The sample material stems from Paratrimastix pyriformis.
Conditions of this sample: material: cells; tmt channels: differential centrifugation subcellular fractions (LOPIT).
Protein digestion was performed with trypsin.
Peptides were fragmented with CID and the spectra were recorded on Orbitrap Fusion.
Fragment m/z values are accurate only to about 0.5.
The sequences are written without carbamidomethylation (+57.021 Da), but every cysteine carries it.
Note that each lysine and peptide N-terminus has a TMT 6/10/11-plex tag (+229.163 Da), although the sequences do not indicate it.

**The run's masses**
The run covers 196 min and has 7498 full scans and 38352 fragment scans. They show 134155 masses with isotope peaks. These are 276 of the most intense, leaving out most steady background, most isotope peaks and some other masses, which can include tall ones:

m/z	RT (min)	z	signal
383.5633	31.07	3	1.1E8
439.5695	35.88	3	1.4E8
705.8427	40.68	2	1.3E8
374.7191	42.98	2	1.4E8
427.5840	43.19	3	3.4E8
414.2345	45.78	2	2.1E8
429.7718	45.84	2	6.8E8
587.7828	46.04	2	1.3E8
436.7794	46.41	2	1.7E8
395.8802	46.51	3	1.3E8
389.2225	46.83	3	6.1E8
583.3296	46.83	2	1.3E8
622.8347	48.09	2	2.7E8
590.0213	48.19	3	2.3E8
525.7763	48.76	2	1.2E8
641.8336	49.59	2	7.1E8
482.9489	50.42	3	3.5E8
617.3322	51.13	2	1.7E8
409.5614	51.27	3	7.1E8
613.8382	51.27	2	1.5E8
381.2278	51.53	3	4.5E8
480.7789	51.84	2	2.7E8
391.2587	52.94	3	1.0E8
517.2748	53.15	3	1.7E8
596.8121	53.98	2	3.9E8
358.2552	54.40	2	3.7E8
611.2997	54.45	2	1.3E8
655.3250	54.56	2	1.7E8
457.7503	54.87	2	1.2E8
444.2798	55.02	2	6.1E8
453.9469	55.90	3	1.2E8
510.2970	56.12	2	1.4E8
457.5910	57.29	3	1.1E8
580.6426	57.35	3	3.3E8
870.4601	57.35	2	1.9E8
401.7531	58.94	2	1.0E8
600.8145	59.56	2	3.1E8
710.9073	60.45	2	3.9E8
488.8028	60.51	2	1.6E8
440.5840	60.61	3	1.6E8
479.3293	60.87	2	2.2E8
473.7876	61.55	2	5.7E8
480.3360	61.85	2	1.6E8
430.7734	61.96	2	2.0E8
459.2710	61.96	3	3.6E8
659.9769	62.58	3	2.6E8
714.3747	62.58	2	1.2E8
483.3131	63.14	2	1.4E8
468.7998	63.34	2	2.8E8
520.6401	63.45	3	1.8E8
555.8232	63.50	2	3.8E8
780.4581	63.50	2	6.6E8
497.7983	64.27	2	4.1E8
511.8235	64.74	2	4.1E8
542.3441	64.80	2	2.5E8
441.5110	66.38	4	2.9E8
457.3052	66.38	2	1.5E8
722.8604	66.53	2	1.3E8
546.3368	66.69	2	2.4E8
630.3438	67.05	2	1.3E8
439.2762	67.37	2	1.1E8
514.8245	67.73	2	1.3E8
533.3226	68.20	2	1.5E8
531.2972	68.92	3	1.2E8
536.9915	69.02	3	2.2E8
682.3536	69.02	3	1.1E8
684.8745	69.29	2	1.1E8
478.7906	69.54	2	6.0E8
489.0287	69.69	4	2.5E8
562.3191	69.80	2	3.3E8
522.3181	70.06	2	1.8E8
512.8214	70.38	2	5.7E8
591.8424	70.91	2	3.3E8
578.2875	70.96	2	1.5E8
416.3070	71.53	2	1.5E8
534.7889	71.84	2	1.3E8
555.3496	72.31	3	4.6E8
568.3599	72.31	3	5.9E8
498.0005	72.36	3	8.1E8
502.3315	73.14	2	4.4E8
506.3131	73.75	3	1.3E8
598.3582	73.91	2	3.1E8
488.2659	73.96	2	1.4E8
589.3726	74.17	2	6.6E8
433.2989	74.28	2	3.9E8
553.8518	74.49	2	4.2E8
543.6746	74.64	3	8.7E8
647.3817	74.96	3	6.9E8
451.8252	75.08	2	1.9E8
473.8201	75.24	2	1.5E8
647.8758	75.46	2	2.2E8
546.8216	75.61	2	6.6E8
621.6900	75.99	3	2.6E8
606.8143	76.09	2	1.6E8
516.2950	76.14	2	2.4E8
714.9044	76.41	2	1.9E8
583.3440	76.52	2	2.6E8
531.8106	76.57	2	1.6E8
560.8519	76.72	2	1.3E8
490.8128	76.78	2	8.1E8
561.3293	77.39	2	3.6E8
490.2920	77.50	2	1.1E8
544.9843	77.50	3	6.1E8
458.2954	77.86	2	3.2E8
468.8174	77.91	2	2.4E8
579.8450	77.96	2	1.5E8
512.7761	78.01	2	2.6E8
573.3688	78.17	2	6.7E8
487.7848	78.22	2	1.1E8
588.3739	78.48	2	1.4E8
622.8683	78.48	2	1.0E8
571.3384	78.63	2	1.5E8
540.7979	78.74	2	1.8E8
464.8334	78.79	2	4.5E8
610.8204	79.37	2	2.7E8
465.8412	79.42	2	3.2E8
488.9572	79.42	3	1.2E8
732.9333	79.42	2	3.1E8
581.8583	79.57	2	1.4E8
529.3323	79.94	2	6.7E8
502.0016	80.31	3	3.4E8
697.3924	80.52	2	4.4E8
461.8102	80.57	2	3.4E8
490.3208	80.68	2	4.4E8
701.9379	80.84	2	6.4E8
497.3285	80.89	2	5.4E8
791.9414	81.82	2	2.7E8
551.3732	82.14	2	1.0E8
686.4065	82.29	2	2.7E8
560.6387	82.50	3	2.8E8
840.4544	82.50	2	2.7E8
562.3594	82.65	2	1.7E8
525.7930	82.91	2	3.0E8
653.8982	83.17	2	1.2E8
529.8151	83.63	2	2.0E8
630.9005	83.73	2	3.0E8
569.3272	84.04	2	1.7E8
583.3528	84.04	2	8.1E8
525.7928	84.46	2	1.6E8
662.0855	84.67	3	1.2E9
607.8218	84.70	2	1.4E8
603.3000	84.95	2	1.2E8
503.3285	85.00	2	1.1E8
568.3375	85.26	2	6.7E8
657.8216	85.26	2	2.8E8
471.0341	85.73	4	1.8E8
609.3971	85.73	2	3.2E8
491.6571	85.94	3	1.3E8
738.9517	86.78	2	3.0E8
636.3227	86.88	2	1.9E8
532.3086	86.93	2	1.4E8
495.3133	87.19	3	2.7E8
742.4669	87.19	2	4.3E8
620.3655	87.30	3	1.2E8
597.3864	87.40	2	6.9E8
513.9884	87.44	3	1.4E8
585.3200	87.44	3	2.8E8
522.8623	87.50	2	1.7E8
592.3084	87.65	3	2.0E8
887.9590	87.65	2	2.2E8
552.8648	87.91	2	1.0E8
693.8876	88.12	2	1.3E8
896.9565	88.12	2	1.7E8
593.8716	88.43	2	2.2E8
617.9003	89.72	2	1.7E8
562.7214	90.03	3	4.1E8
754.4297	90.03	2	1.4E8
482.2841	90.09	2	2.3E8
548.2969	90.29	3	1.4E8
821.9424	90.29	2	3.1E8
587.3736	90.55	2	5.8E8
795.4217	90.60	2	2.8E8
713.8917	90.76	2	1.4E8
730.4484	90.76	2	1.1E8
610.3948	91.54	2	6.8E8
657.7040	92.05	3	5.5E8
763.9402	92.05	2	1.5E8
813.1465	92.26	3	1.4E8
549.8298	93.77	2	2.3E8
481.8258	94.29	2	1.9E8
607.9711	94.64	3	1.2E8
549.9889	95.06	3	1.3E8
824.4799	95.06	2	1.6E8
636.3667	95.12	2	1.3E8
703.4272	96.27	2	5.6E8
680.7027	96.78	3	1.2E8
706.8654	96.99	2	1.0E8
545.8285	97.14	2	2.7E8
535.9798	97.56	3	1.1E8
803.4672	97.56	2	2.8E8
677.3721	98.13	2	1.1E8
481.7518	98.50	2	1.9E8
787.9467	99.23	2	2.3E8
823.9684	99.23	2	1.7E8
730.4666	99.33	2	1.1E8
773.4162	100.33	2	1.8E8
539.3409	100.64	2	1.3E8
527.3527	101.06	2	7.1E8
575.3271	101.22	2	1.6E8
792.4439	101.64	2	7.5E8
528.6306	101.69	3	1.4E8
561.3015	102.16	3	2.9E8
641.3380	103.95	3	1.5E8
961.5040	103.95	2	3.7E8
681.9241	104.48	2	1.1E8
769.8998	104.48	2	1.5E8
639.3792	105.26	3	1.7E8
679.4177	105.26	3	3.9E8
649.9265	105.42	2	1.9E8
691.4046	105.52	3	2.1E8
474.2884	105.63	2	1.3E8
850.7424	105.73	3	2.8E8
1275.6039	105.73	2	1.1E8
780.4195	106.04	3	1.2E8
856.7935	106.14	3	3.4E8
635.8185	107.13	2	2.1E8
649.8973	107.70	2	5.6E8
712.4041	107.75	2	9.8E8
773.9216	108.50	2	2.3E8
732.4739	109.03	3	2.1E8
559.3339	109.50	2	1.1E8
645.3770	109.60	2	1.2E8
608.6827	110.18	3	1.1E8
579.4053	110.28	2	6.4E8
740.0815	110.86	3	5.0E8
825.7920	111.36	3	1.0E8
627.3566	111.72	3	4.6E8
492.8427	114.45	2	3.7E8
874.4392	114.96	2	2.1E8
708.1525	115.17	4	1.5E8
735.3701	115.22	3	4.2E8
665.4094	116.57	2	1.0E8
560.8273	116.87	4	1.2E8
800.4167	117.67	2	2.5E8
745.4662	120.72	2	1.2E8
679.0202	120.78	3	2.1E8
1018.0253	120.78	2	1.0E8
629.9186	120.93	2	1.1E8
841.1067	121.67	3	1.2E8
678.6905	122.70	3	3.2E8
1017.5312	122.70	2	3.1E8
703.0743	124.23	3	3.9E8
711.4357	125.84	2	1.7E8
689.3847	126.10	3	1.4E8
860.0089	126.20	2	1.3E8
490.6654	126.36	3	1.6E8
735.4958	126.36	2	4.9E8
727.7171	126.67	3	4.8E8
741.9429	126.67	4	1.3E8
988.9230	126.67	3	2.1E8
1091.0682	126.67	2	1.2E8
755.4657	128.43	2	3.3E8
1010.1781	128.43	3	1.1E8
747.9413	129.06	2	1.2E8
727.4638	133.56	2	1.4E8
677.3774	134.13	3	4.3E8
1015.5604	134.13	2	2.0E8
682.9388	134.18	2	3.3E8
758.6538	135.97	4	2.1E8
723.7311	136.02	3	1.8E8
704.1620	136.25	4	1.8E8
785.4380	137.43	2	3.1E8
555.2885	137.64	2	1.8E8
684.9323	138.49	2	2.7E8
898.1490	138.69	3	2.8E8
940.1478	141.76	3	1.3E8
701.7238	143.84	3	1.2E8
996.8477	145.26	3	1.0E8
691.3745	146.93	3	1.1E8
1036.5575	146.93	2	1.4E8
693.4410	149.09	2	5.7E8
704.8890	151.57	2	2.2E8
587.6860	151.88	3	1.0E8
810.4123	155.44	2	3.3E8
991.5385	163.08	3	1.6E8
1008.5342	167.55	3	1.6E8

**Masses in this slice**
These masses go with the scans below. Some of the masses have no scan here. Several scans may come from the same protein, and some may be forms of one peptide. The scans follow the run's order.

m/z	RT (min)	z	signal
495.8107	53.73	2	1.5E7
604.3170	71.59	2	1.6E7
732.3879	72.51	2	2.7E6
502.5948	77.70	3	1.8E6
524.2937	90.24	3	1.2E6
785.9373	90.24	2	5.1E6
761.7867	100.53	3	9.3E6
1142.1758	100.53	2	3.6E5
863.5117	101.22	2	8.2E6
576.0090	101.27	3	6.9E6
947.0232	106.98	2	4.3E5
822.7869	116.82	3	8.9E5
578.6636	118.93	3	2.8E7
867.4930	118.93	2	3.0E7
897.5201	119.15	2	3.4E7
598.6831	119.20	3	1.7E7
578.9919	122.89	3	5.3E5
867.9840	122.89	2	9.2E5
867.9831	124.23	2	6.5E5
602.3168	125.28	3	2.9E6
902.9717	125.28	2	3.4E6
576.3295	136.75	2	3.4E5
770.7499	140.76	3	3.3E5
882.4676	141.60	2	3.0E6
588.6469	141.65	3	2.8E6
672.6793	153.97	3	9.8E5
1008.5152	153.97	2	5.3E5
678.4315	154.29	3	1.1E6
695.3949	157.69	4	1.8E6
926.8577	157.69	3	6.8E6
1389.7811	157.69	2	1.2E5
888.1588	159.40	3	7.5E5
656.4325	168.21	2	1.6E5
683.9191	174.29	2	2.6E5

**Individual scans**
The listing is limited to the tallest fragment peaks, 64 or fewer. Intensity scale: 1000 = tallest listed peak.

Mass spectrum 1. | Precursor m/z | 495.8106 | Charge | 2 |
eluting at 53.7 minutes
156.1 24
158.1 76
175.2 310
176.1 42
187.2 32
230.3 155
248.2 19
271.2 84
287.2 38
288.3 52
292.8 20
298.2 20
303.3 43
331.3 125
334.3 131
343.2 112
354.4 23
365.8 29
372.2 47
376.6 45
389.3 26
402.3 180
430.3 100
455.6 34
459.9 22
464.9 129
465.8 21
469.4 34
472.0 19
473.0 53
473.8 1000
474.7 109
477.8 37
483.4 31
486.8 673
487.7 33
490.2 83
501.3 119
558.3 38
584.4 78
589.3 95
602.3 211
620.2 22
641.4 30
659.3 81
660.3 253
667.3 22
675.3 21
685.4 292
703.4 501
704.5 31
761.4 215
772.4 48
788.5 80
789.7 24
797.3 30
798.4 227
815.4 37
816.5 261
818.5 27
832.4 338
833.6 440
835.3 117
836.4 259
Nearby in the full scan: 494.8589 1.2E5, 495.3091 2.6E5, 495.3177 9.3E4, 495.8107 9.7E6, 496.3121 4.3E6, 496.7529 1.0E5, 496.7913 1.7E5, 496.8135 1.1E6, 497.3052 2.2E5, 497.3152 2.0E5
Rank 1: TAVTTLR 99%
From: Uncharacterized protein (PAPYR_757, A0ABQ8UYV0)
What each peak is: 158.1 = y1-17; 175.2 = y1; 271.2 = y2-17; 288.3 = y2; 303.3 = a1; 331.3 = b1; 372.2 = y3-17; 389.3 = y3; 402.3 = b2; 483.4 = b3-18; 486.8 = p-18^2; 490.2 = y4; 501.3 = b3; 584.4 = b4-18; 589.3 = y5; 602.3 = b4; 660.3 = y6; 685.4 = b5-18; 703.4 = b5; 704.5 = b5 13C; 788.5 = a6; 798.4 = b6-18; 816.5 = b6

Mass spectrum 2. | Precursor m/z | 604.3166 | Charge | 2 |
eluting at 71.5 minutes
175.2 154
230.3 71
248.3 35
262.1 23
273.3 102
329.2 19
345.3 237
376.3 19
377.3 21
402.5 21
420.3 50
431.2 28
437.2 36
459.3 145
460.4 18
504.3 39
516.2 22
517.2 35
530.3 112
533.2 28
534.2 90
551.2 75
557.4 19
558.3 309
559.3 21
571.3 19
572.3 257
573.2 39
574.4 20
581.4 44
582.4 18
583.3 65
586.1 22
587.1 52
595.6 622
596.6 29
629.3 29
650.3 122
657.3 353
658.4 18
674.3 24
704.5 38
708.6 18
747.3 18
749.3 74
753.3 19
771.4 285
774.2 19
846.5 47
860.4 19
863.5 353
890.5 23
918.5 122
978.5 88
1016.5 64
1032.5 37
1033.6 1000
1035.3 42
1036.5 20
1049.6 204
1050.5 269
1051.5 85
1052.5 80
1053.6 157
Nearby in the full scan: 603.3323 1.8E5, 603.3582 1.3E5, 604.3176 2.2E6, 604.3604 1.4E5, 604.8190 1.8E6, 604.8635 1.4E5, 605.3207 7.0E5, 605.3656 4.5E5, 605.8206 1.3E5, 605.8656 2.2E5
Rank 1: DNVVNFDR 99%
From: Uncharacterized protein (PAPYR_757, A0ABQ8UYV0)
What each peak is: 175.2 = y1; 345.3 = b1; 420.3 = y3-17; 431.2 = a2; 437.2 = y3; 459.3 = b2; 460.4 = b2 13C; 530.3 = a3; 533.2 = y4-18; 534.2 = y4-17; 551.2 = y4; 558.3 = b3; 559.3 = b3 13C; 595.6 = p-18^2; 629.3 = a4; 650.3 = y5; 657.3 = b4; 658.4 = b4 13C; 749.3 = y6; 771.4 = b5; 846.5 = y7-17; 863.5 = y7; 890.5 = a6; 918.5 = b6; 1016.5 = b7-17; 1033.6 = b7

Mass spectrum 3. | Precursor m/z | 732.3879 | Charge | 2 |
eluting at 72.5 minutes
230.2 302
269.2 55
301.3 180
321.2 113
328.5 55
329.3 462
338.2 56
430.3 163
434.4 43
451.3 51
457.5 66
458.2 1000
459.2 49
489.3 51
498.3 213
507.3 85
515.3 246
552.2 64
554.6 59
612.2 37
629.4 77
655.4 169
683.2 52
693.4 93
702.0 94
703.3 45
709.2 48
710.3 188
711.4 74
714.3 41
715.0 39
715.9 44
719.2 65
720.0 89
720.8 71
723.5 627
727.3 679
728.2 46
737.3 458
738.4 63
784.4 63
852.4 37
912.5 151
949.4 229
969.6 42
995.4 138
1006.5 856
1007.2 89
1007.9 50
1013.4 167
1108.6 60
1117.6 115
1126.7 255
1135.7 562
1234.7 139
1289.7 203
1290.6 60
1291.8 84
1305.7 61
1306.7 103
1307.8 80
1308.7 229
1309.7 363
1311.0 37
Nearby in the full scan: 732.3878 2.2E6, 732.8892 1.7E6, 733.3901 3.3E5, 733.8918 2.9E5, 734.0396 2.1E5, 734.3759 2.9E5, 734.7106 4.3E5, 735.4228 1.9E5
Rank 1: VEGPDGQTIYR 99%
From: U3 small nucleolar RNA-associated protein 11 (PAPYR_10212, A0ABQ8UAC1)
What each peak is: 301.3 = a1; 321.2 = y2-17; 329.3 = b1; 338.2 = y2; 430.3 = a2; 451.3 = y3; 458.2 = b2; 459.2 = b2 13C; 498.3 = b3-17; 515.3 = b3; 552.2 = y4; 612.2 = b4; 723.5 = p-18^2; 727.3 = b5; 728.2 = b5 13C; 737.3 = y6; 738.4 = y6 13C; 784.4 = b6; 852.4 = y7; 912.5 = b7; 949.4 = y8; 995.4 = b8-18; 1006.5 = y9; 1013.4 = b8; 1108.6 = b9-18; 1117.6 = y10-18; 1126.7 = b9; 1135.7 = y10; 1289.7 = b10; 1290.6 = b10 13C

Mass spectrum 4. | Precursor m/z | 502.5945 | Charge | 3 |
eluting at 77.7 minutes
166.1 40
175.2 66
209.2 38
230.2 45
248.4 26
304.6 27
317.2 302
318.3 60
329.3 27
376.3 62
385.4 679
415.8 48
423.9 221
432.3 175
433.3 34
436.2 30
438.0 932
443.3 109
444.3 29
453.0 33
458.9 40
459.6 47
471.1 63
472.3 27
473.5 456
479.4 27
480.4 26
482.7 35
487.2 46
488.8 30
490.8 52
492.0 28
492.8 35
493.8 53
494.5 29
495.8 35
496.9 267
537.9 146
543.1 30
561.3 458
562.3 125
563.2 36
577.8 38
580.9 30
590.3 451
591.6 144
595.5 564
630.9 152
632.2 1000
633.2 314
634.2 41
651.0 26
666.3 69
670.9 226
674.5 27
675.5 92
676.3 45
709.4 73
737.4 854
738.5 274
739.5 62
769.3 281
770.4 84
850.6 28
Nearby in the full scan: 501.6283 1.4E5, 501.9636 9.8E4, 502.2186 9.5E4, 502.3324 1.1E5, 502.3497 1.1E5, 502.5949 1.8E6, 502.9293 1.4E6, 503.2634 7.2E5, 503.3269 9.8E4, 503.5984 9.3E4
Rank 1: VNFFHAEDAAR 99%
From: Polyadenylate-binding protein (PAPYR_3454, A0ABQ8UML7)
What each peak is: 175.2 = y1; 317.2 = y3; 329.3 = b1; 385.4 = y7^2; 432.3 = y4; 433.3 = y4 13C; 438.0 = b5^2; 443.3 = b2; 444.3 = b2 13C; 458.9 = y8^2; 473.5 = b6^2; 496.9 = p-18^3; 537.9 = b7^2; 561.3 = y5; 562.3 = y5 13C; 590.3 = b3; 595.5 = b8^2; 630.9 = b9^2; 632.2 = y6; 633.2 = y6 13C; 666.3 = b10^2; 737.4 = b4; 738.5 = b4 13C; 769.3 = y7; 770.4 = y7 13C

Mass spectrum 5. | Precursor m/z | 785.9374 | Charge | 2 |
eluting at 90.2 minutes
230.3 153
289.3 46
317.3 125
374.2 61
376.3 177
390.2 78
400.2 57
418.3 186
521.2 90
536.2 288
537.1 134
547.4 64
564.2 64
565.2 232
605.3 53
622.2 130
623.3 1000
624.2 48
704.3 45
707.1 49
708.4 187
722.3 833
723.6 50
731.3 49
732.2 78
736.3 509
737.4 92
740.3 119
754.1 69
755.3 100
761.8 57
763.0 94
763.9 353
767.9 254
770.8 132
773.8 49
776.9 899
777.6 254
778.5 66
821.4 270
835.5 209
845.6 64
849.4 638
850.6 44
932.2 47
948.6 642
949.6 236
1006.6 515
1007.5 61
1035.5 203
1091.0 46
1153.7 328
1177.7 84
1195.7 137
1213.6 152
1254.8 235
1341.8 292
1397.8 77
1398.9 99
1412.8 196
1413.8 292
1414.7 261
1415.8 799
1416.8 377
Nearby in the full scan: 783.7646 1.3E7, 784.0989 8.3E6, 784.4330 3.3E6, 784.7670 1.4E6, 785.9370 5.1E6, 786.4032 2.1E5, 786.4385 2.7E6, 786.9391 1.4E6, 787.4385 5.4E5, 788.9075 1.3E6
Rank 1: STFGNIVSCK 99%
From: Polyadenylate-binding protein (PAPYR_3454, A0ABQ8UML7)
What each peak is: 289.3 = a1; 317.3 = b1; 376.3 = y1; 390.2 = a2; 400.2 = b2-18; 418.3 = b2; 536.2 = y2; 537.1 = y2 13C; 547.4 = b3-18; 565.2 = b3; 622.2 = b4; 623.3 = y3; 624.2 = y3 13C; 704.3 = y4-18; 708.4 = a5; 722.3 = y4; 736.3 = b5; 737.4 = b5 13C; 776.9 = p-18^2; 821.4 = a6; 835.5 = y5; 849.4 = b6; 850.6 = b6 13C; 948.6 = b7; 1006.6 = y7; 1035.5 = b8; 1153.7 = y8; 1177.7 = b9-18; 1195.7 = b9; 1254.8 = y9

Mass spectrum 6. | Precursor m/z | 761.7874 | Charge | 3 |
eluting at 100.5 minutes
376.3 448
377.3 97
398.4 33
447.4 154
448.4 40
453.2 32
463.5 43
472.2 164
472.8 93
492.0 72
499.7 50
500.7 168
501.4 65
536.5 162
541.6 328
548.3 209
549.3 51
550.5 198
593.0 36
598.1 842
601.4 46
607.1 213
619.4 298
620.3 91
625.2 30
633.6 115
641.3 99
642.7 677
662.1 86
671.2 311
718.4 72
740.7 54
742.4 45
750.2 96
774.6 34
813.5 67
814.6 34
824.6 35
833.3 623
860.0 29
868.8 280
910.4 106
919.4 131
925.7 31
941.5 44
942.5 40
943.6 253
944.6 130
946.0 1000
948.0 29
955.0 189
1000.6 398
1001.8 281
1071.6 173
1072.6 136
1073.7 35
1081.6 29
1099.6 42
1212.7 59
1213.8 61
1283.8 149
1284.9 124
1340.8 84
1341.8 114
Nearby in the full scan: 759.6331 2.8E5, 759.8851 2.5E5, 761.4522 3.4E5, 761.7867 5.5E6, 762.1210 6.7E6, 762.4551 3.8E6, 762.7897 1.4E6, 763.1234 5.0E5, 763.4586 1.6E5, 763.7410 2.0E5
Rank 1: AQIVTAQGTLAGPQVATAK 99%
From: Uncharacterized protein (PAPYR_757, A0ABQ8UYV0)
What each peak is: 376.3 = y1; 377.3 = y1 13C; 447.4 = y2; 448.4 = y2 13C; 472.2 = y7^2; 536.5 = y9^2; 541.6 = b9-18^2; 548.3 = y3; 549.3 = y3 13C; 550.5 = b9^2; 593.0 = y10^2; 598.1 = b10-18^2; 601.4 = y4-18; 607.1 = b10^2; 619.4 = y4; 620.3 = y4 13C; 633.6 = b11-18^2; 641.3 = b4; 642.7 = b11^2; 662.1 = b12-18^2; 671.2 = b12^2; 718.4 = y5; 742.4 = b5; 813.5 = b6; 814.6 = b6 13C; 833.3 = b15^2; 868.8 = b16^2; 941.5 = b7; 943.6 = y7; 944.6 = y7 13C; 946.0 = b18-18^2; 955.0 = b18^2; 1000.6 = y8; 1071.6 = y9; 1072.6 = y9 13C; 1081.6 = b9-18; 1099.6 = b9; 1212.7 = b10; 1283.8 = b11; 1284.9 = b11 13C; 1340.8 = b12

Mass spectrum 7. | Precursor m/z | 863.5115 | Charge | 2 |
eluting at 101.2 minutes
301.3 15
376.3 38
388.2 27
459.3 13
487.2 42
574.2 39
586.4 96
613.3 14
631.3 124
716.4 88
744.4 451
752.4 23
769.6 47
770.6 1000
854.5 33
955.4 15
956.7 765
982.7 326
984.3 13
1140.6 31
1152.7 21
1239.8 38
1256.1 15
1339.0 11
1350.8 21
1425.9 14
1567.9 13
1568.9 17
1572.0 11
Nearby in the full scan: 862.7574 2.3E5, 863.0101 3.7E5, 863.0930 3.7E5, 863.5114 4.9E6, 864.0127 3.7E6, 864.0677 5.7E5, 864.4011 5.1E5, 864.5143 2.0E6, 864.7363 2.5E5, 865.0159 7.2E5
Rank 1: ASVSGIPDPSPLK 99%
From: Uncharacterized protein (PAPYR_757, A0ABQ8UYV0)
What each peak is: 301.3 = b1; 376.3 = y1; 388.2 = b2; 459.3 = a3; 487.2 = b3; 574.2 = b4; 586.4 = y3; 613.3 = b5-18; 631.3 = b5; 716.4 = a6; 744.4 = b6; 752.4 = y5-18; 770.6 = y5; 854.5 = p-18^2; 956.7 = b8; 982.7 = y7; 1140.6 = b10; 1152.7 = y9; 1239.8 = y10; 1350.8 = b12

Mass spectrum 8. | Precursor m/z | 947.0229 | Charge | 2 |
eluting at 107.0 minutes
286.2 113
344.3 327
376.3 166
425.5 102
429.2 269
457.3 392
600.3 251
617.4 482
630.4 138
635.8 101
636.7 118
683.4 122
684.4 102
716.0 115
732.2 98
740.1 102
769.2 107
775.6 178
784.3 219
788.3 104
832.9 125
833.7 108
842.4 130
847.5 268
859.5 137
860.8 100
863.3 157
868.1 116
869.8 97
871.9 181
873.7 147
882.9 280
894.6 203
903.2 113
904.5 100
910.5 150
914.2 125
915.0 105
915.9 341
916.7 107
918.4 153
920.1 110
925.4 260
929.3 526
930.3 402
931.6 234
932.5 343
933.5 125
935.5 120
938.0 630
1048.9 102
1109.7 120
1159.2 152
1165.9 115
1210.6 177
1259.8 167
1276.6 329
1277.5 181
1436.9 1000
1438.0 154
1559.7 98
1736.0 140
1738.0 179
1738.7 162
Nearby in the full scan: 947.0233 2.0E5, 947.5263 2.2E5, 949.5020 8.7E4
Rank 1: NLPETFTEDQLK 99%
From: Polyadenylate-binding protein (PAPYR_3454, A0ABQ8UML7)
What each peak is: 344.3 = b1; 376.3 = y1; 429.2 = a2; 457.3 = b2; 617.4 = y3; 683.4 = b4; 775.6 = y11^2; 784.3 = b5; 931.6 = b6; 938.0 = p-18^2; 1109.7 = y7; 1210.6 = y8; 1276.6 = b9; 1277.5 = b9 13C; 1436.9 = y10; 1438.0 = y10 13C

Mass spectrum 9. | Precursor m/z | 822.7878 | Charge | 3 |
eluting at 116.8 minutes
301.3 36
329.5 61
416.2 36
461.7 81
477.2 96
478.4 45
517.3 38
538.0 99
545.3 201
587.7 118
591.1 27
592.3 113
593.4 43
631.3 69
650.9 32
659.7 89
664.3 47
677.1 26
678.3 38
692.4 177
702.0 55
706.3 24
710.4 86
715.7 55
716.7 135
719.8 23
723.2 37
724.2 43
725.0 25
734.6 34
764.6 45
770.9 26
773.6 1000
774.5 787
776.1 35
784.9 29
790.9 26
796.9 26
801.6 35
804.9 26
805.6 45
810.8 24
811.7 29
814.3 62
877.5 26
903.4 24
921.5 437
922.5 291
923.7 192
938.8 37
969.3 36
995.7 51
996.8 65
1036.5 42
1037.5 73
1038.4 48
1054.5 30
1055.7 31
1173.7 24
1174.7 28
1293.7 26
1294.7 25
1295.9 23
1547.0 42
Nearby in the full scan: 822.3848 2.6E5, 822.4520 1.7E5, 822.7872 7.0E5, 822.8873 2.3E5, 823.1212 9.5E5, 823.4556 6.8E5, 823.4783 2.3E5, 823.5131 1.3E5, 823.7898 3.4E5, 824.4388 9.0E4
Rank 1: RSGVANLFVSGLDPTMDTK 98%
From: Polyadenylate-binding protein (PAPYR_3454, A0ABQ8UML7)
What each peak is: 461.7 = y6^2; 477.2 = y2; 538.0 = b8^2; 587.7 = b9^2; 592.3 = y3; 593.4 = y3 13C; 659.7 = b11^2; 706.3 = y4-17; 773.6 = b13^2; 903.4 = y6-18; 921.5 = y6; 922.5 = y6 13C; 995.7 = b17^2; 1036.5 = y7; 1173.7 = b9; 1293.7 = y10; 1294.7 = y10 13C

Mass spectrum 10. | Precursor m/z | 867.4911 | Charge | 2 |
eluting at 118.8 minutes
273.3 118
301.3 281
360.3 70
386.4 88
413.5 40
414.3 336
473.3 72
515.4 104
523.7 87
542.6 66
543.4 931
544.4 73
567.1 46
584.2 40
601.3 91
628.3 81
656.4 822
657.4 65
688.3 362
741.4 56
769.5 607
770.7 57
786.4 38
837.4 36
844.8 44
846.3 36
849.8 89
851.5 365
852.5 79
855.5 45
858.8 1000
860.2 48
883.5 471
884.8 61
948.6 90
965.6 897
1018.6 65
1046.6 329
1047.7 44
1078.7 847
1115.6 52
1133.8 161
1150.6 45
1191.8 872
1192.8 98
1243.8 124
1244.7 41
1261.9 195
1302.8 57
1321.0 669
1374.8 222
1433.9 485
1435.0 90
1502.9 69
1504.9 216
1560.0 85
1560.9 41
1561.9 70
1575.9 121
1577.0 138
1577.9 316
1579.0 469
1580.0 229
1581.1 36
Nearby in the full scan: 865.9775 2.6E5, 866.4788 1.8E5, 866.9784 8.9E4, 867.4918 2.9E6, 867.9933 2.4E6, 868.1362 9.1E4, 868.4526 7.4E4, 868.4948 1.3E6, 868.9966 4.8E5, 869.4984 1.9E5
Rank 1: ALELLNYSQIQGR 99%
From: Polyadenylate-binding protein (PAPYR_3454, A0ABQ8UML7)
What each peak is: 273.3 = a1; 301.3 = b1; 360.3 = y3; 386.4 = a2; 414.3 = b2; 473.3 = y4; 515.4 = a3; 543.4 = b3; 544.4 = b3 13C; 584.2 = y5-17; 601.3 = y5; 628.3 = a4; 656.4 = b4; 657.4 = b4 13C; 688.3 = y6; 741.4 = a5; 769.5 = b5; 851.5 = y7; 852.5 = y7 13C; 855.5 = a6; 858.8 = p-18^2; 883.5 = b6; 948.6 = y8-17; 965.6 = y8; 1018.6 = a7; 1046.6 = b7; 1047.7 = b7 13C; 1078.7 = y9; 1115.6 = b8-18; 1133.8 = b8; 1191.8 = y10; 1192.8 = y10 13C; 1243.8 = b9-18; 1261.9 = b9; 1302.8 = y11-18; 1321.0 = y11; 1374.8 = b10; 1433.9 = y12; 1435.0 = y12 13C; 1502.9 = b11; 1560.0 = b12; 1560.9 = b12 13C

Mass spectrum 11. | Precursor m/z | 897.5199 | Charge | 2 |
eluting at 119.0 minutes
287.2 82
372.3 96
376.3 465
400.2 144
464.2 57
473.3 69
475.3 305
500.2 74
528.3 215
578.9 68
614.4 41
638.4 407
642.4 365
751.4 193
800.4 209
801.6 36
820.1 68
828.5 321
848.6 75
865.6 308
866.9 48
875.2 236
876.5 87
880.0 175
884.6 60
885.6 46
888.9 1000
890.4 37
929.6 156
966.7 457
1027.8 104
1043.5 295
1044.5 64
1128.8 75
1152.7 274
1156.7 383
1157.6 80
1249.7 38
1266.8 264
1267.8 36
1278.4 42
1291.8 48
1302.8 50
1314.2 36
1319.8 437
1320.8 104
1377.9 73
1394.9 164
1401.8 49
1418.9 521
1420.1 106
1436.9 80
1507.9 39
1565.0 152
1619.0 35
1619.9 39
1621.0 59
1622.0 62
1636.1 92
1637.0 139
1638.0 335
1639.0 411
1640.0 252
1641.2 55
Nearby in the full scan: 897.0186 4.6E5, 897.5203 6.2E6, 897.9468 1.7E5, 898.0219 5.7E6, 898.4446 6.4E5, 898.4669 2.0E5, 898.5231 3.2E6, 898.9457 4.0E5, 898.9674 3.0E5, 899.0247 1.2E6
Rank 1: GLQNWTNLYVK 99%
From: Polyadenylate-binding protein (PAPYR_3454, A0ABQ8UML7)
What each peak is: 287.2 = b1; 372.3 = a2; 376.3 = y1; 400.2 = b2; 475.3 = y2; 528.3 = b3; 614.4 = a4; 638.4 = y3; 642.4 = b4; 751.4 = y4; 800.4 = a5; 828.5 = b5; 848.6 = y5-17; 865.6 = y5; 888.9 = p-18^2; 929.6 = b6; 966.7 = y6; 1043.5 = b7; 1044.5 = b7 13C; 1128.8 = a8; 1152.7 = y7; 1156.7 = b8; 1157.6 = b8 13C; 1249.7 = y8-17; 1266.8 = y8; 1267.8 = y8 13C; 1291.8 = a9; 1302.8 = b9-17; 1319.8 = b9; 1320.8 = b9 13C; 1377.9 = y9-17; 1394.9 = y9; 1401.8 = b10-17; 1418.9 = b10; 1420.1 = b10 13C; 1507.9 = y10

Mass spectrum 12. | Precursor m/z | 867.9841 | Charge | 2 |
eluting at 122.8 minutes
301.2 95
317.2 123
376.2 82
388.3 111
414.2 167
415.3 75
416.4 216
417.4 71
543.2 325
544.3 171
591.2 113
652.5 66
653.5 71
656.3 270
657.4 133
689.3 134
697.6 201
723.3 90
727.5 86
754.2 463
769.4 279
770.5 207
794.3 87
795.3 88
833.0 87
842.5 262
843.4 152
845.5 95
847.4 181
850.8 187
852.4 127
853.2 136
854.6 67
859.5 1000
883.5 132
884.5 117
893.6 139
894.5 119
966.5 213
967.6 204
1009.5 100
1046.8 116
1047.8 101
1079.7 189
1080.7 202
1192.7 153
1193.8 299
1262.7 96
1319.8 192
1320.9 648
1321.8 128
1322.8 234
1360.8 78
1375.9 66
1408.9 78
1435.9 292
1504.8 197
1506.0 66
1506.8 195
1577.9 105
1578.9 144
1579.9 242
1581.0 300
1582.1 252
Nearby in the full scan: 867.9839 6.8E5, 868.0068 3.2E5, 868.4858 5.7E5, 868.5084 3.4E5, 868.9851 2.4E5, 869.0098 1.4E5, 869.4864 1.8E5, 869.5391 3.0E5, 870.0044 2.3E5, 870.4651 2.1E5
Compared with scan 10, the neutral mass is about 0.99 Da heavier. Shared peaks include that scan's b1, b2, b3, b4, b5 and b6.
Rank 1: ALELLNYSQ(deam)IQGR 95%
From: Polyadenylate-binding protein (PAPYR_3454, A0ABQ8UML7)
What each peak is: 301.2 = b1; 414.2 = b2; 543.2 = b3; 652.5 = y11-18^2; 656.3 = b4; 657.4 = b4 13C; 689.3 = y6; 769.4 = b5; 852.4 = y7; 883.5 = b6; 966.5 = y8; 1079.7 = y9; 1192.7 = y10; 1262.7 = b9; 1375.9 = b10

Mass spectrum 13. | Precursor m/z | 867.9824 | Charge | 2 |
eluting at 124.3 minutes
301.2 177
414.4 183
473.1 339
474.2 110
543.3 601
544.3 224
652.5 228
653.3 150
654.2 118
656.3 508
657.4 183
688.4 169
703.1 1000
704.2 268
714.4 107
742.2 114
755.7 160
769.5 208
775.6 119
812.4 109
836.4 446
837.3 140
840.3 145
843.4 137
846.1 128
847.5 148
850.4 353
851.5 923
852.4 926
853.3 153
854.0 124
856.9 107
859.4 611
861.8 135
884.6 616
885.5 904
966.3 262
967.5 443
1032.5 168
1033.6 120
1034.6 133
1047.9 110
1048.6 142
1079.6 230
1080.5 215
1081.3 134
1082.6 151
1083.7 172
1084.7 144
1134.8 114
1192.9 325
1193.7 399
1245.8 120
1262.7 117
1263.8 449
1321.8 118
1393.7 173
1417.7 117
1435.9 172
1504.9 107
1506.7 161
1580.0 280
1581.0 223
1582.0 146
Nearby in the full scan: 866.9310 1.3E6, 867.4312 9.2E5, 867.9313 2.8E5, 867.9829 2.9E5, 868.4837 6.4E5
The same precursor as scan 12. A modification may sit on another residue here, which would move the fragments between the two sites. Recurring here: scan 12's b2, b3, b4, b5, b9, y8, y9 and y10.
Rank 1: ALELLN(deam)YSQIQGR 99%
From: Polyadenylate-binding protein (PAPYR_3454, A0ABQ8UML7)
What each peak is: 301.2 = b1; 414.4 = b2; 473.1 = y4; 474.2 = y4 13C; 543.3 = b3; 544.3 = b3 13C; 656.3 = b4; 657.4 = b4 13C; 688.4 = y6; 769.5 = b5; 851.5 = y7; 859.4 = p-18^2; 884.6 = b6; 966.3 = y8; 1079.6 = y9; 1134.8 = b8; 1192.9 = y10; 1245.8 = b9-17; 1262.7 = b9; 1321.8 = y11; 1417.7 = y12-17

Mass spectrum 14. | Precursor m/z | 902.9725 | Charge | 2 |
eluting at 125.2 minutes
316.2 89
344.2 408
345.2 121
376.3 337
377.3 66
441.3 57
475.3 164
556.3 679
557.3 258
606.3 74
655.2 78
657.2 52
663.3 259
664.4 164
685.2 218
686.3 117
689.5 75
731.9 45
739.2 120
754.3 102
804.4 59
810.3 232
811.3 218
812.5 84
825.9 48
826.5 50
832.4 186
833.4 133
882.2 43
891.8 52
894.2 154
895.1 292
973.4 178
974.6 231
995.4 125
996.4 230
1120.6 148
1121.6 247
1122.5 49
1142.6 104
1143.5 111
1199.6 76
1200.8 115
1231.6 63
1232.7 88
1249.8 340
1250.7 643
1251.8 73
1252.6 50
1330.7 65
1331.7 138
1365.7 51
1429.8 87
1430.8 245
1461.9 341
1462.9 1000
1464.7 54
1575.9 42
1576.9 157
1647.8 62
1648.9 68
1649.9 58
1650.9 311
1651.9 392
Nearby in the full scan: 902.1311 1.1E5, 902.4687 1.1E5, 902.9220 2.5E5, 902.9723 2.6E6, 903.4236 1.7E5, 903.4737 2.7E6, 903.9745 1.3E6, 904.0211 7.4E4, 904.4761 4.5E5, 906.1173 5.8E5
Rank 1: NPDEFYFGMVK 99%
From: U3 small nucleolar RNA-associated protein 11 (PAPYR_10212, A0ABQ8UAC1)
What each peak is: 316.2 = a1; 344.2 = b1; 376.3 = y1; 377.3 = y1 13C; 441.3 = b2; 475.3 = y2; 556.3 = b3; 557.3 = b3 13C; 606.3 = y3; 657.2 = a4; 663.3 = y4; 685.2 = b4; 686.3 = b4 13C; 804.4 = a5; 810.3 = y5; 832.4 = b5; 894.2 = p-18^2; 973.4 = y6; 995.4 = b6; 1120.6 = y7; 1142.6 = b7; 1199.6 = b8; 1231.6 = y8-18; 1232.7 = y8-17; 1249.8 = y8; 1330.7 = b9; 1429.8 = b10; 1461.9 = y10

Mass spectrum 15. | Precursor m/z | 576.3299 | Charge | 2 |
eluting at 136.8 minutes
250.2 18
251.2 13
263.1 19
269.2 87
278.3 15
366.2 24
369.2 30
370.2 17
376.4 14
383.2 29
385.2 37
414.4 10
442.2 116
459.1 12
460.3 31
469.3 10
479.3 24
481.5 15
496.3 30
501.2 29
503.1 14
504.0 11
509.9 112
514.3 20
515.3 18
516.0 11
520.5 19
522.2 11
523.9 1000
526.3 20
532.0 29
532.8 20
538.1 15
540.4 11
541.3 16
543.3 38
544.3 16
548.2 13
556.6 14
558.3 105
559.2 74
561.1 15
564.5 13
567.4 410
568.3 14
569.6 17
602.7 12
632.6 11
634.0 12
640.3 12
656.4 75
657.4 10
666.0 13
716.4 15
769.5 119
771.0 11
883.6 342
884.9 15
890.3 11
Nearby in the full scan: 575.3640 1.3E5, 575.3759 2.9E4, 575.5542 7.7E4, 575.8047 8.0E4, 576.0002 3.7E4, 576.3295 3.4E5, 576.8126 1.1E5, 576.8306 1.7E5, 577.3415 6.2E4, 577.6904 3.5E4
Compared with scan 10, the neutral mass is about 582.32 Da lighter. Shared peaks include that scan's b3, b4, b5 and b6. Moved by the same mass: scan 10's y7 to 269.2 (y2 here), y8 to 383.2 (y3 here), y9 to 496.3 (y4 here).
Rank 1: ALELLNYS 99%
From: Polyadenylate-binding protein (PAPYR_3454, A0ABQ8UML7)
What each peak is: 269.2 = y2; 366.2 = y3-17; 383.2 = y3; 479.3 = y4-17; 496.3 = y4; 543.3 = b3; 544.3 = b3 13C; 567.4 = p-18^2; 656.4 = b4; 657.4 = b4 13C; 769.5 = b5; 883.6 = b6

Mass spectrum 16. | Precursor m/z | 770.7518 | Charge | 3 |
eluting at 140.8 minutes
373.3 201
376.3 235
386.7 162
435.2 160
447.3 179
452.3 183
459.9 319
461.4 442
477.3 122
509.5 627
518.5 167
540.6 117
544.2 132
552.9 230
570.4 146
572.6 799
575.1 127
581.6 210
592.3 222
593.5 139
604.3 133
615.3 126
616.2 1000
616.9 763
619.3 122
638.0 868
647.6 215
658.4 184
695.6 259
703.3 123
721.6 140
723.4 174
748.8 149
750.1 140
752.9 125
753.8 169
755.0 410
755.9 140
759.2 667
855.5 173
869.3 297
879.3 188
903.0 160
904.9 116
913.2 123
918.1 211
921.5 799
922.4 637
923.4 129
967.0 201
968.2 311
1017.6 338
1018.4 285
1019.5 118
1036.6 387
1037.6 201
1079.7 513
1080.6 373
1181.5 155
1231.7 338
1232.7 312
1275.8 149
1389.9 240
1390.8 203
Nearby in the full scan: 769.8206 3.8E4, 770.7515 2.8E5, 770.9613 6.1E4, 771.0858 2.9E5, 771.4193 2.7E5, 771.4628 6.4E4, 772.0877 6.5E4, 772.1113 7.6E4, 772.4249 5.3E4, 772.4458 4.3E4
Compared with scan 9, the neutral mass is about 156.11 Da lighter. Recurring here: that scan's y2, y3, y6, y6^2 and y7. Moved by the same mass, divided by the ion's charge: that scan's b8^2 to 459.9 (b7^2 here), b9 to 1017.6 (b8 here), b11^2 to 581.6 (b10^2 here), b13^2 to 695.6 (b12^2 here).
Rank 1: SGVANLFVSGLDPTMDTK 99%
From: Polyadenylate-binding protein (PAPYR_3454, A0ABQ8UML7)
What each peak is: 376.3 = y1; 459.9 = b7^2; 461.4 = y6^2; 477.3 = y2; 552.9 = b9^2; 572.6 = b10-18^2; 581.6 = b10^2; 592.3 = y3; 604.3 = y9^2; 638.0 = b11^2; 647.6 = y10^2; 658.4 = b5; 695.6 = b12^2; 723.4 = y4; 921.5 = y6; 968.2 = b17^2; 1017.6 = b8; 1036.6 = y7; 1037.6 = y7 13C; 1389.9 = b12; 1390.8 = b12 13C

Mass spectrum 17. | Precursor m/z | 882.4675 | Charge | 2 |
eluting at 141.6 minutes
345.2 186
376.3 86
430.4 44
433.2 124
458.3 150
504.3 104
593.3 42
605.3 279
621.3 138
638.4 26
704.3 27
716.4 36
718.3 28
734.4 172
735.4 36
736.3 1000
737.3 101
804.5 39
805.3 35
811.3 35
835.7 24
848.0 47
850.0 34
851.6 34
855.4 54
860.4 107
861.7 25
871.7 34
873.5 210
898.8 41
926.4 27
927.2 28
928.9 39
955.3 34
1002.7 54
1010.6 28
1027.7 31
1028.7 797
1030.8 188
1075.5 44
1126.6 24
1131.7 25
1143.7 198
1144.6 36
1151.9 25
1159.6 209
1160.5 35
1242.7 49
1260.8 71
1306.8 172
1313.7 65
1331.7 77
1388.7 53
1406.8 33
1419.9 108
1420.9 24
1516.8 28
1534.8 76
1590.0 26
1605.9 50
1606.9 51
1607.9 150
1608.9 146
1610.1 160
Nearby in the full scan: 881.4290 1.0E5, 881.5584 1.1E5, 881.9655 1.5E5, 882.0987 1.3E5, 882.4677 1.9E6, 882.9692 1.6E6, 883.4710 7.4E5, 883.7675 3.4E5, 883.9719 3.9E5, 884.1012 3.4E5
Rank 1: DLYDFFETAGK 99%
From: Polyadenylate-binding protein (PAPYR_3454, A0ABQ8UML7)
What each peak is: 345.2 = b1; 376.3 = y1; 430.4 = a2; 433.2 = y2; 458.3 = b2; 504.3 = y3; 593.3 = a3; 605.3 = y4; 621.3 = b3; 716.4 = y5-18; 718.3 = b4-18; 734.4 = y5; 735.4 = y5 13C; 736.3 = b4; 737.3 = b4 13C; 855.4 = a5; 873.5 = p-18^2; 1010.6 = y7-18; 1028.7 = y7; 1030.8 = b6; 1126.6 = y8-17; 1131.7 = a7; 1143.7 = y8; 1144.6 = y8 13C; 1159.6 = b7; 1160.5 = b7 13C; 1242.7 = b8-18; 1260.8 = b8; 1306.8 = y9; 1313.7 = b9-18; 1331.7 = b9; 1388.7 = b10; 1419.9 = y10; 1420.9 = y10 13C

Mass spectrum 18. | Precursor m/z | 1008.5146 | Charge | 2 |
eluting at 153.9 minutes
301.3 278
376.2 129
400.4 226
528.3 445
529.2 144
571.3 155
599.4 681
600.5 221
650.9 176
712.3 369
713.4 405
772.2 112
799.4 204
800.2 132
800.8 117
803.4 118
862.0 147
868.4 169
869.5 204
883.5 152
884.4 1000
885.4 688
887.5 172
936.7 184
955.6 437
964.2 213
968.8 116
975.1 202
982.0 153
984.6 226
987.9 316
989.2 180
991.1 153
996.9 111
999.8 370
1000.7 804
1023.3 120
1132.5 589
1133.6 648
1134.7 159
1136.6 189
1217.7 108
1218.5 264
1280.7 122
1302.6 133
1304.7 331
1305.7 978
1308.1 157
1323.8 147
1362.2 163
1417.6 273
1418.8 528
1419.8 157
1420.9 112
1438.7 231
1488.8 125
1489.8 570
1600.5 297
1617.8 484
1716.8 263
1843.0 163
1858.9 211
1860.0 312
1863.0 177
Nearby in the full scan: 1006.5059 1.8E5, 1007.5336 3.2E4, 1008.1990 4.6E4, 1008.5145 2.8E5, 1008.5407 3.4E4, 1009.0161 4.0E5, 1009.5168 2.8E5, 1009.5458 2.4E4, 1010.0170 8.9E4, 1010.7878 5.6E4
Rank 1: AVQAISSMDFSAWFAR 99%
From: Elongation of fatty acids protein (PAPYR_3943, A0ABQ8UQA1)
What each peak is: 301.3 = b1; 376.2 = y3-17; 400.4 = b2; 528.3 = b3; 529.2 = b3 13C; 571.3 = a4; 599.4 = b4; 600.5 = b4 13C; 712.3 = b5; 799.4 = b6; 868.4 = b7-18; 869.5 = b7-17; 884.4 = y7; 885.4 = y7 13C; 999.8 = p-18^2; 1132.5 = b9; 1217.7 = y10; 1304.7 = y11; 1417.6 = y12; 1488.8 = y13

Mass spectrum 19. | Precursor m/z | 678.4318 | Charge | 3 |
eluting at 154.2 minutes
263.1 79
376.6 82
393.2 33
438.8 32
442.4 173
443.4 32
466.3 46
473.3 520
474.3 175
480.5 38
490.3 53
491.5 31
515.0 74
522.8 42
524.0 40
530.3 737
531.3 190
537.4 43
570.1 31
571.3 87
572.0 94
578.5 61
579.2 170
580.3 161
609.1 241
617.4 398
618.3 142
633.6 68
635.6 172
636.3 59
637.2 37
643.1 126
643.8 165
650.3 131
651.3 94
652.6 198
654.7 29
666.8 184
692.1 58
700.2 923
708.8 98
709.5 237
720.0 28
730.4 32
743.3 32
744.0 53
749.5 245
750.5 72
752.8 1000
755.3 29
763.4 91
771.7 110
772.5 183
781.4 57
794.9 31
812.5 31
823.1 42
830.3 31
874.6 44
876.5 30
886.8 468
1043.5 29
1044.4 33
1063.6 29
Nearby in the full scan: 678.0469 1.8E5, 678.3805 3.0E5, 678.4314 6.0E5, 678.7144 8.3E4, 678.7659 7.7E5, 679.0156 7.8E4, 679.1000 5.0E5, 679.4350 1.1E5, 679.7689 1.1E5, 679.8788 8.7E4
Rank 1: VIPPIPLSLGSLSGPK 99%
From: Uncharacterized protein (PAPYR_757, A0ABQ8UYV0)
What each peak is: 442.4 = b2; 443.4 = b2 13C; 473.3 = y2; 474.3 = y2 13C; 530.3 = y3; 531.3 = y3 13C; 571.3 = b9-18^2; 609.1 = b10^2; 617.4 = y4; 618.3 = y4 13C; 643.1 = y11^2; 652.6 = b11^2; 708.8 = b12^2; 730.4 = y5; 749.5 = b5; 750.5 = b5 13C; 752.8 = b13^2; 874.6 = y7

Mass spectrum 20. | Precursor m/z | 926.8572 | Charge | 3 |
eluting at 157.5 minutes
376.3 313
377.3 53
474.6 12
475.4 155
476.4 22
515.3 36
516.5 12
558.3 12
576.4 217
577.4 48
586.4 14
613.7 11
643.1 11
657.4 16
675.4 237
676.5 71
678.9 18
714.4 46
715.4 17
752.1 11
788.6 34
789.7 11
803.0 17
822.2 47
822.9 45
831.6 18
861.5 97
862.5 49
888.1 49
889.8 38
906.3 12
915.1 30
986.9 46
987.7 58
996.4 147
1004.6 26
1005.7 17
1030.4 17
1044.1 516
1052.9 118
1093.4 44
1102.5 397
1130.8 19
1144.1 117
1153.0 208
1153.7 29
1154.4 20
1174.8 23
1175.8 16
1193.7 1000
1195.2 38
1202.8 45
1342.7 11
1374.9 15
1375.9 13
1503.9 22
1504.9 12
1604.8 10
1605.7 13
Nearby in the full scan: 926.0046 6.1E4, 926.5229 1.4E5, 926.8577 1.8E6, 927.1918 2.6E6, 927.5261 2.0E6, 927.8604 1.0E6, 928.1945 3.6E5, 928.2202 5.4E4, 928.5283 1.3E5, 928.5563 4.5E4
Rank 1: TAIAQFPDTSLETGLDTLVTVK 99%
From: Uncharacterized protein (PAPYR_757, A0ABQ8UYV0)
What each peak is: 376.3 = y1; 377.3 = y1 13C; 475.4 = y2; 476.4 = y2 13C; 515.3 = b3; 516.5 = b3 13C; 576.4 = y3; 577.4 = y3 13C; 586.4 = b4; 675.4 = y4; 676.5 = y4 13C; 714.4 = b5; 715.4 = b5 13C; 788.6 = y5; 789.7 = y5 13C; 861.5 = b6; 862.5 = b6 13C; 888.1 = b15^2; 986.9 = b17-18^2; 996.4 = b17^2; 1004.6 = y7; 1005.7 = y7 13C; 1052.9 = b18^2; 1102.5 = b19^2; 1144.1 = b20-18^2 or b20-17^2; 1153.0 = b20^2; 1174.8 = y9; 1175.8 = y9 13C; 1503.9 = b12; 1504.9 = b12 13C

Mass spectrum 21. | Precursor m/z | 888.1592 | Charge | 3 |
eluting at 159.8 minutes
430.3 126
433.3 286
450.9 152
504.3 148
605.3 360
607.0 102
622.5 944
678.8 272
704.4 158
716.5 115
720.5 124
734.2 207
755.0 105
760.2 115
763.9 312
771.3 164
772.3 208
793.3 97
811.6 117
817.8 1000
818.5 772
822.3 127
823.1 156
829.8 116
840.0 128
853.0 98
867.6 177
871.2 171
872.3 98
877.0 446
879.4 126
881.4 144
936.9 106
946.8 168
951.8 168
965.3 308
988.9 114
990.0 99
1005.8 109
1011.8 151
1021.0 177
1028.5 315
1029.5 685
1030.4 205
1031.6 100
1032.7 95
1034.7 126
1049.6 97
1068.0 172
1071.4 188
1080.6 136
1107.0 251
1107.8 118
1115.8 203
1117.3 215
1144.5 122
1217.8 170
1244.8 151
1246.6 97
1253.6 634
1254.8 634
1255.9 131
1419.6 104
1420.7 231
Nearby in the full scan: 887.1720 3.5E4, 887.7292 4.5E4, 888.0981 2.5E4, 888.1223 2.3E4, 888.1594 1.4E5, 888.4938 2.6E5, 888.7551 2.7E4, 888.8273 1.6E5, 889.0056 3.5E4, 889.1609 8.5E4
Against scan 17, the neutral mass is about 898.54 Da heavier. Shared peaks include that scan's y2, y3, y4, y5, y7 and y10.
Rank 1: AEVLEKDLYDFFETAGK 99%
From: Polyadenylate-binding protein (PAPYR_3454, A0ABQ8UML7)
What each peak is: 430.3 = b2; 433.3 = y2; 504.3 = y3; 605.3 = y4; 622.5 = b7^2; 678.8 = b8^2; 734.2 = y5; 760.2 = b9^2; 771.3 = b5; 817.8 = b10^2; 881.4 = y6; 946.8 = y12^2; 965.3 = b12^2; 1028.5 = y7; 1029.5 = b13^2; 1068.0 = y14^2; 1115.8 = b15^2; 1117.3 = y15^2; 1144.5 = b16^2; 1419.6 = y10

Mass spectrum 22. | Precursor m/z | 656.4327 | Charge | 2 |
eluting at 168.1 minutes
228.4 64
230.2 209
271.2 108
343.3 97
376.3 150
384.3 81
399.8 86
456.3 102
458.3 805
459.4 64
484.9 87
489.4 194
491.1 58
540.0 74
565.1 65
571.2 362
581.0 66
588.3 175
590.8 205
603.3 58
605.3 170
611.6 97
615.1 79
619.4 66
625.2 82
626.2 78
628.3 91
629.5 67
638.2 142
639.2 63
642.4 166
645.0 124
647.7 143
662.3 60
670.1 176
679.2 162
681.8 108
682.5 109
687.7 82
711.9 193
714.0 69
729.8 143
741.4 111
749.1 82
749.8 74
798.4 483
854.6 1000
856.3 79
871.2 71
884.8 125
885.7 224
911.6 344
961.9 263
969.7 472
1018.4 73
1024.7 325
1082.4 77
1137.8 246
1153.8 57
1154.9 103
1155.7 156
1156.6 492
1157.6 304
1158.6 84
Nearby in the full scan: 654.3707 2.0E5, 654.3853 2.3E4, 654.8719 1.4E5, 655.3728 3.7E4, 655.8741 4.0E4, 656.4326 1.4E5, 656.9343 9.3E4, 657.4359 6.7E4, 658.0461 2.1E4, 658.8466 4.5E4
Rank 1: LDIVQLLLR 99%
From: FYVE-type domain-containing protein (PAPYR_6498, A0ABQ8UFA3)
What each peak is: 271.2 = y2-17; 343.3 = b1; 384.3 = y3-17; 458.3 = b2; 459.4 = b2 13C; 571.2 = b3; 642.4 = y5; 647.7 = p-18^2; 741.4 = y6; 798.4 = b5; 854.6 = y7; 911.6 = b6; 969.7 = y8; 1024.7 = b7; 1137.8 = b8

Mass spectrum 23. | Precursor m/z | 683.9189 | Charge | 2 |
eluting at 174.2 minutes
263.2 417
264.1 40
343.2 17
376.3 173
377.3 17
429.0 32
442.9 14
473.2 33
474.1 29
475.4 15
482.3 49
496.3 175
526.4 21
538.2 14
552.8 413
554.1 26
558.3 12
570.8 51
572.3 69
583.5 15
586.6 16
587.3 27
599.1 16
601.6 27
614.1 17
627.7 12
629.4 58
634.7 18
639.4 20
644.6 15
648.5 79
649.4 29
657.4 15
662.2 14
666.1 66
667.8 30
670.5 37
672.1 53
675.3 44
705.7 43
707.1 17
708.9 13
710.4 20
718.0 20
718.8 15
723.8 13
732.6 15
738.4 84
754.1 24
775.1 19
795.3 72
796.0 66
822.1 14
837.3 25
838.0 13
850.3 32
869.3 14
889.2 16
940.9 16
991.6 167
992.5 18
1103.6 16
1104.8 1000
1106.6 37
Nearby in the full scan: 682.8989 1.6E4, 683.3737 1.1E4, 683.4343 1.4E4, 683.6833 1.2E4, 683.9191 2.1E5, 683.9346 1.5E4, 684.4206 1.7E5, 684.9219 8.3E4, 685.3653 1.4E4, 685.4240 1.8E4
Rank 1: LLGGPAGPVLPF 99%
From: FYVE-type domain-containing protein (PAPYR_6498, A0ABQ8UFA3)
What each peak is: 263.2 = y2; 376.3 = y3; 377.3 = y3 13C; 496.3 = b3-17; 572.3 = y5; 629.4 = y6; 639.4 = a5; 710.4 = a6; 738.4 = b6; 795.3 = b7; 991.6 = b9; 992.5 = b9 13C; 1104.8 = b10

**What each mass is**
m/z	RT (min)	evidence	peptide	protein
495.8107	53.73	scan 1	TAVTTLR	Uncharacterized protein (A0ABQ8UYV0)
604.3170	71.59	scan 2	DNVVNFDR	Uncharacterized protein (A0ABQ8UYV0)
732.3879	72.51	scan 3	VEGPDGQTIYR	U3 small nucleolar RNA-associated protein 11 (A0ABQ8UAC1)
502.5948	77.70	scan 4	VNFFHAEDAAR	Polyadenylate-binding protein (A0ABQ8UML7)
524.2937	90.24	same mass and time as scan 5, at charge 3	STFGNIVSCK	Polyadenylate-binding protein (A0ABQ8UML7)
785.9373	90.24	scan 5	STFGNIVSCK	Polyadenylate-binding protein (A0ABQ8UML7)
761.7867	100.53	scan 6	AQIVTAQGTLAGPQVATAK	Uncharacterized protein (A0ABQ8UYV0)
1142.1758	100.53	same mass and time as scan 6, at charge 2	AQIVTAQGTLAGPQVATAK	Uncharacterized protein (A0ABQ8UYV0)
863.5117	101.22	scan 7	ASVSGIPDPSPLK	Uncharacterized protein (A0ABQ8UYV0)
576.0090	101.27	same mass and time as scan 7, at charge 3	ASVSGIPDPSPLK	Uncharacterized protein (A0ABQ8UYV0)
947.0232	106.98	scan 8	NLPETFTEDQLK	Polyadenylate-binding protein (A0ABQ8UML7)
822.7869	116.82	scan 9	RSGVANLFVSGLDPTMDTK	Polyadenylate-binding protein (A0ABQ8UML7)
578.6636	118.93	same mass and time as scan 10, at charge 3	ALELLNYSQIQGR	Polyadenylate-binding protein (A0ABQ8UML7)
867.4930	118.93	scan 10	ALELLNYSQIQGR	Polyadenylate-binding protein (A0ABQ8UML7)
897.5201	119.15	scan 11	GLQNWTNLYVK	Polyadenylate-binding protein (A0ABQ8UML7)
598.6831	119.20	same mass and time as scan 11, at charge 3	GLQNWTNLYVK	Polyadenylate-binding protein (A0ABQ8UML7)
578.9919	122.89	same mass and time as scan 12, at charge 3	ALELLNYSQ(deam)IQGR	Polyadenylate-binding protein (A0ABQ8UML7)
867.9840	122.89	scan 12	ALELLNYSQ(deam)IQGR	Polyadenylate-binding protein (A0ABQ8UML7)
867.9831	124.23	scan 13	ALELLN(deam)YSQIQGR	Polyadenylate-binding protein (A0ABQ8UML7)
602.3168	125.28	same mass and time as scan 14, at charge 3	NPDEFYFGMVK	U3 small nucleolar RNA-associated protein 11 (A0ABQ8UAC1)
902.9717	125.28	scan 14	NPDEFYFGMVK	U3 small nucleolar RNA-associated protein 11 (A0ABQ8UAC1)
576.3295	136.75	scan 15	ALELLNYS	Polyadenylate-binding protein (A0ABQ8UML7)
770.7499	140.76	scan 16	SGVANLFVSGLDPTMDTK	Polyadenylate-binding protein (A0ABQ8UML7)
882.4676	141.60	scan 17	DLYDFFETAGK	Polyadenylate-binding protein (A0ABQ8UML7)
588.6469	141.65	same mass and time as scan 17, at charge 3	DLYDFFETAGK	Polyadenylate-binding protein (A0ABQ8UML7)
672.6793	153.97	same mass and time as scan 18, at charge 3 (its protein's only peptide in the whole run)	AVQAISSMDFSAWFAR	Elongation of fatty acids protein (A0ABQ8UQA1) (rests on one peptide)
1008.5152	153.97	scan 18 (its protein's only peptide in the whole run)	AVQAISSMDFSAWFAR	Elongation of fatty acids protein (A0ABQ8UQA1) (rests on one peptide)
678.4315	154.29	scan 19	VIPPIPLSLGSLSGPK	Uncharacterized protein (A0ABQ8UYV0)
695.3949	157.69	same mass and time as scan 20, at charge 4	TAIAQFPDTSLETGLDTLVTVK	Uncharacterized protein (A0ABQ8UYV0)
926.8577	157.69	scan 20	TAIAQFPDTSLETGLDTLVTVK	Uncharacterized protein (A0ABQ8UYV0)
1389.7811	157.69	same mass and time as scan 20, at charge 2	TAIAQFPDTSLETGLDTLVTVK	Uncharacterized protein (A0ABQ8UYV0)
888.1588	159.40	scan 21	AEVLEKDLYDFFETAGK	Polyadenylate-binding protein (A0ABQ8UML7)
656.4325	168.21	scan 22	LDIVQLLLR	FYVE-type domain-containing protein (A0ABQ8UFA3)
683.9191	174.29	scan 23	LLGGPAGPVLPF	FYVE-type domain-containing protein (A0ABQ8UFA3)

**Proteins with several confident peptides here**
- Scans 1, 2, 6, 7, 19 and 20: 6 peptides of Uncharacterized protein (PAPYR_757, A0ABQ8UYV0). These scans cover residues 272-293, 505-512, 661-680, 880-898 and 1048-1063 of its 1411 residues.
- Scans 3 and 14: 2 peptides of U3 small nucleolar RNA-associated protein 11 (PAPYR_10212, A0ABQ8UAC1). These scans cover residues 55-65 and 239-249 of its 256 residues.
- Scans 4, 5, 8, 9, 10, 11, 12, 13, 15, 16, 17 and 21: 10 peptides of Polyadenylate-binding protein (PAPYR_3454, A0ABQ8UML7). These scans cover residues 546-562, 583-606, 621-639, 646-655 and 708-730 of its 1102 residues.
- Scans 22 and 23: 2 peptides of FYVE-type domain-containing protein (PAPYR_6498, A0ABQ8UFA3). These scans cover residues 1062-1070 and 1514-1525 of its 3544 residues.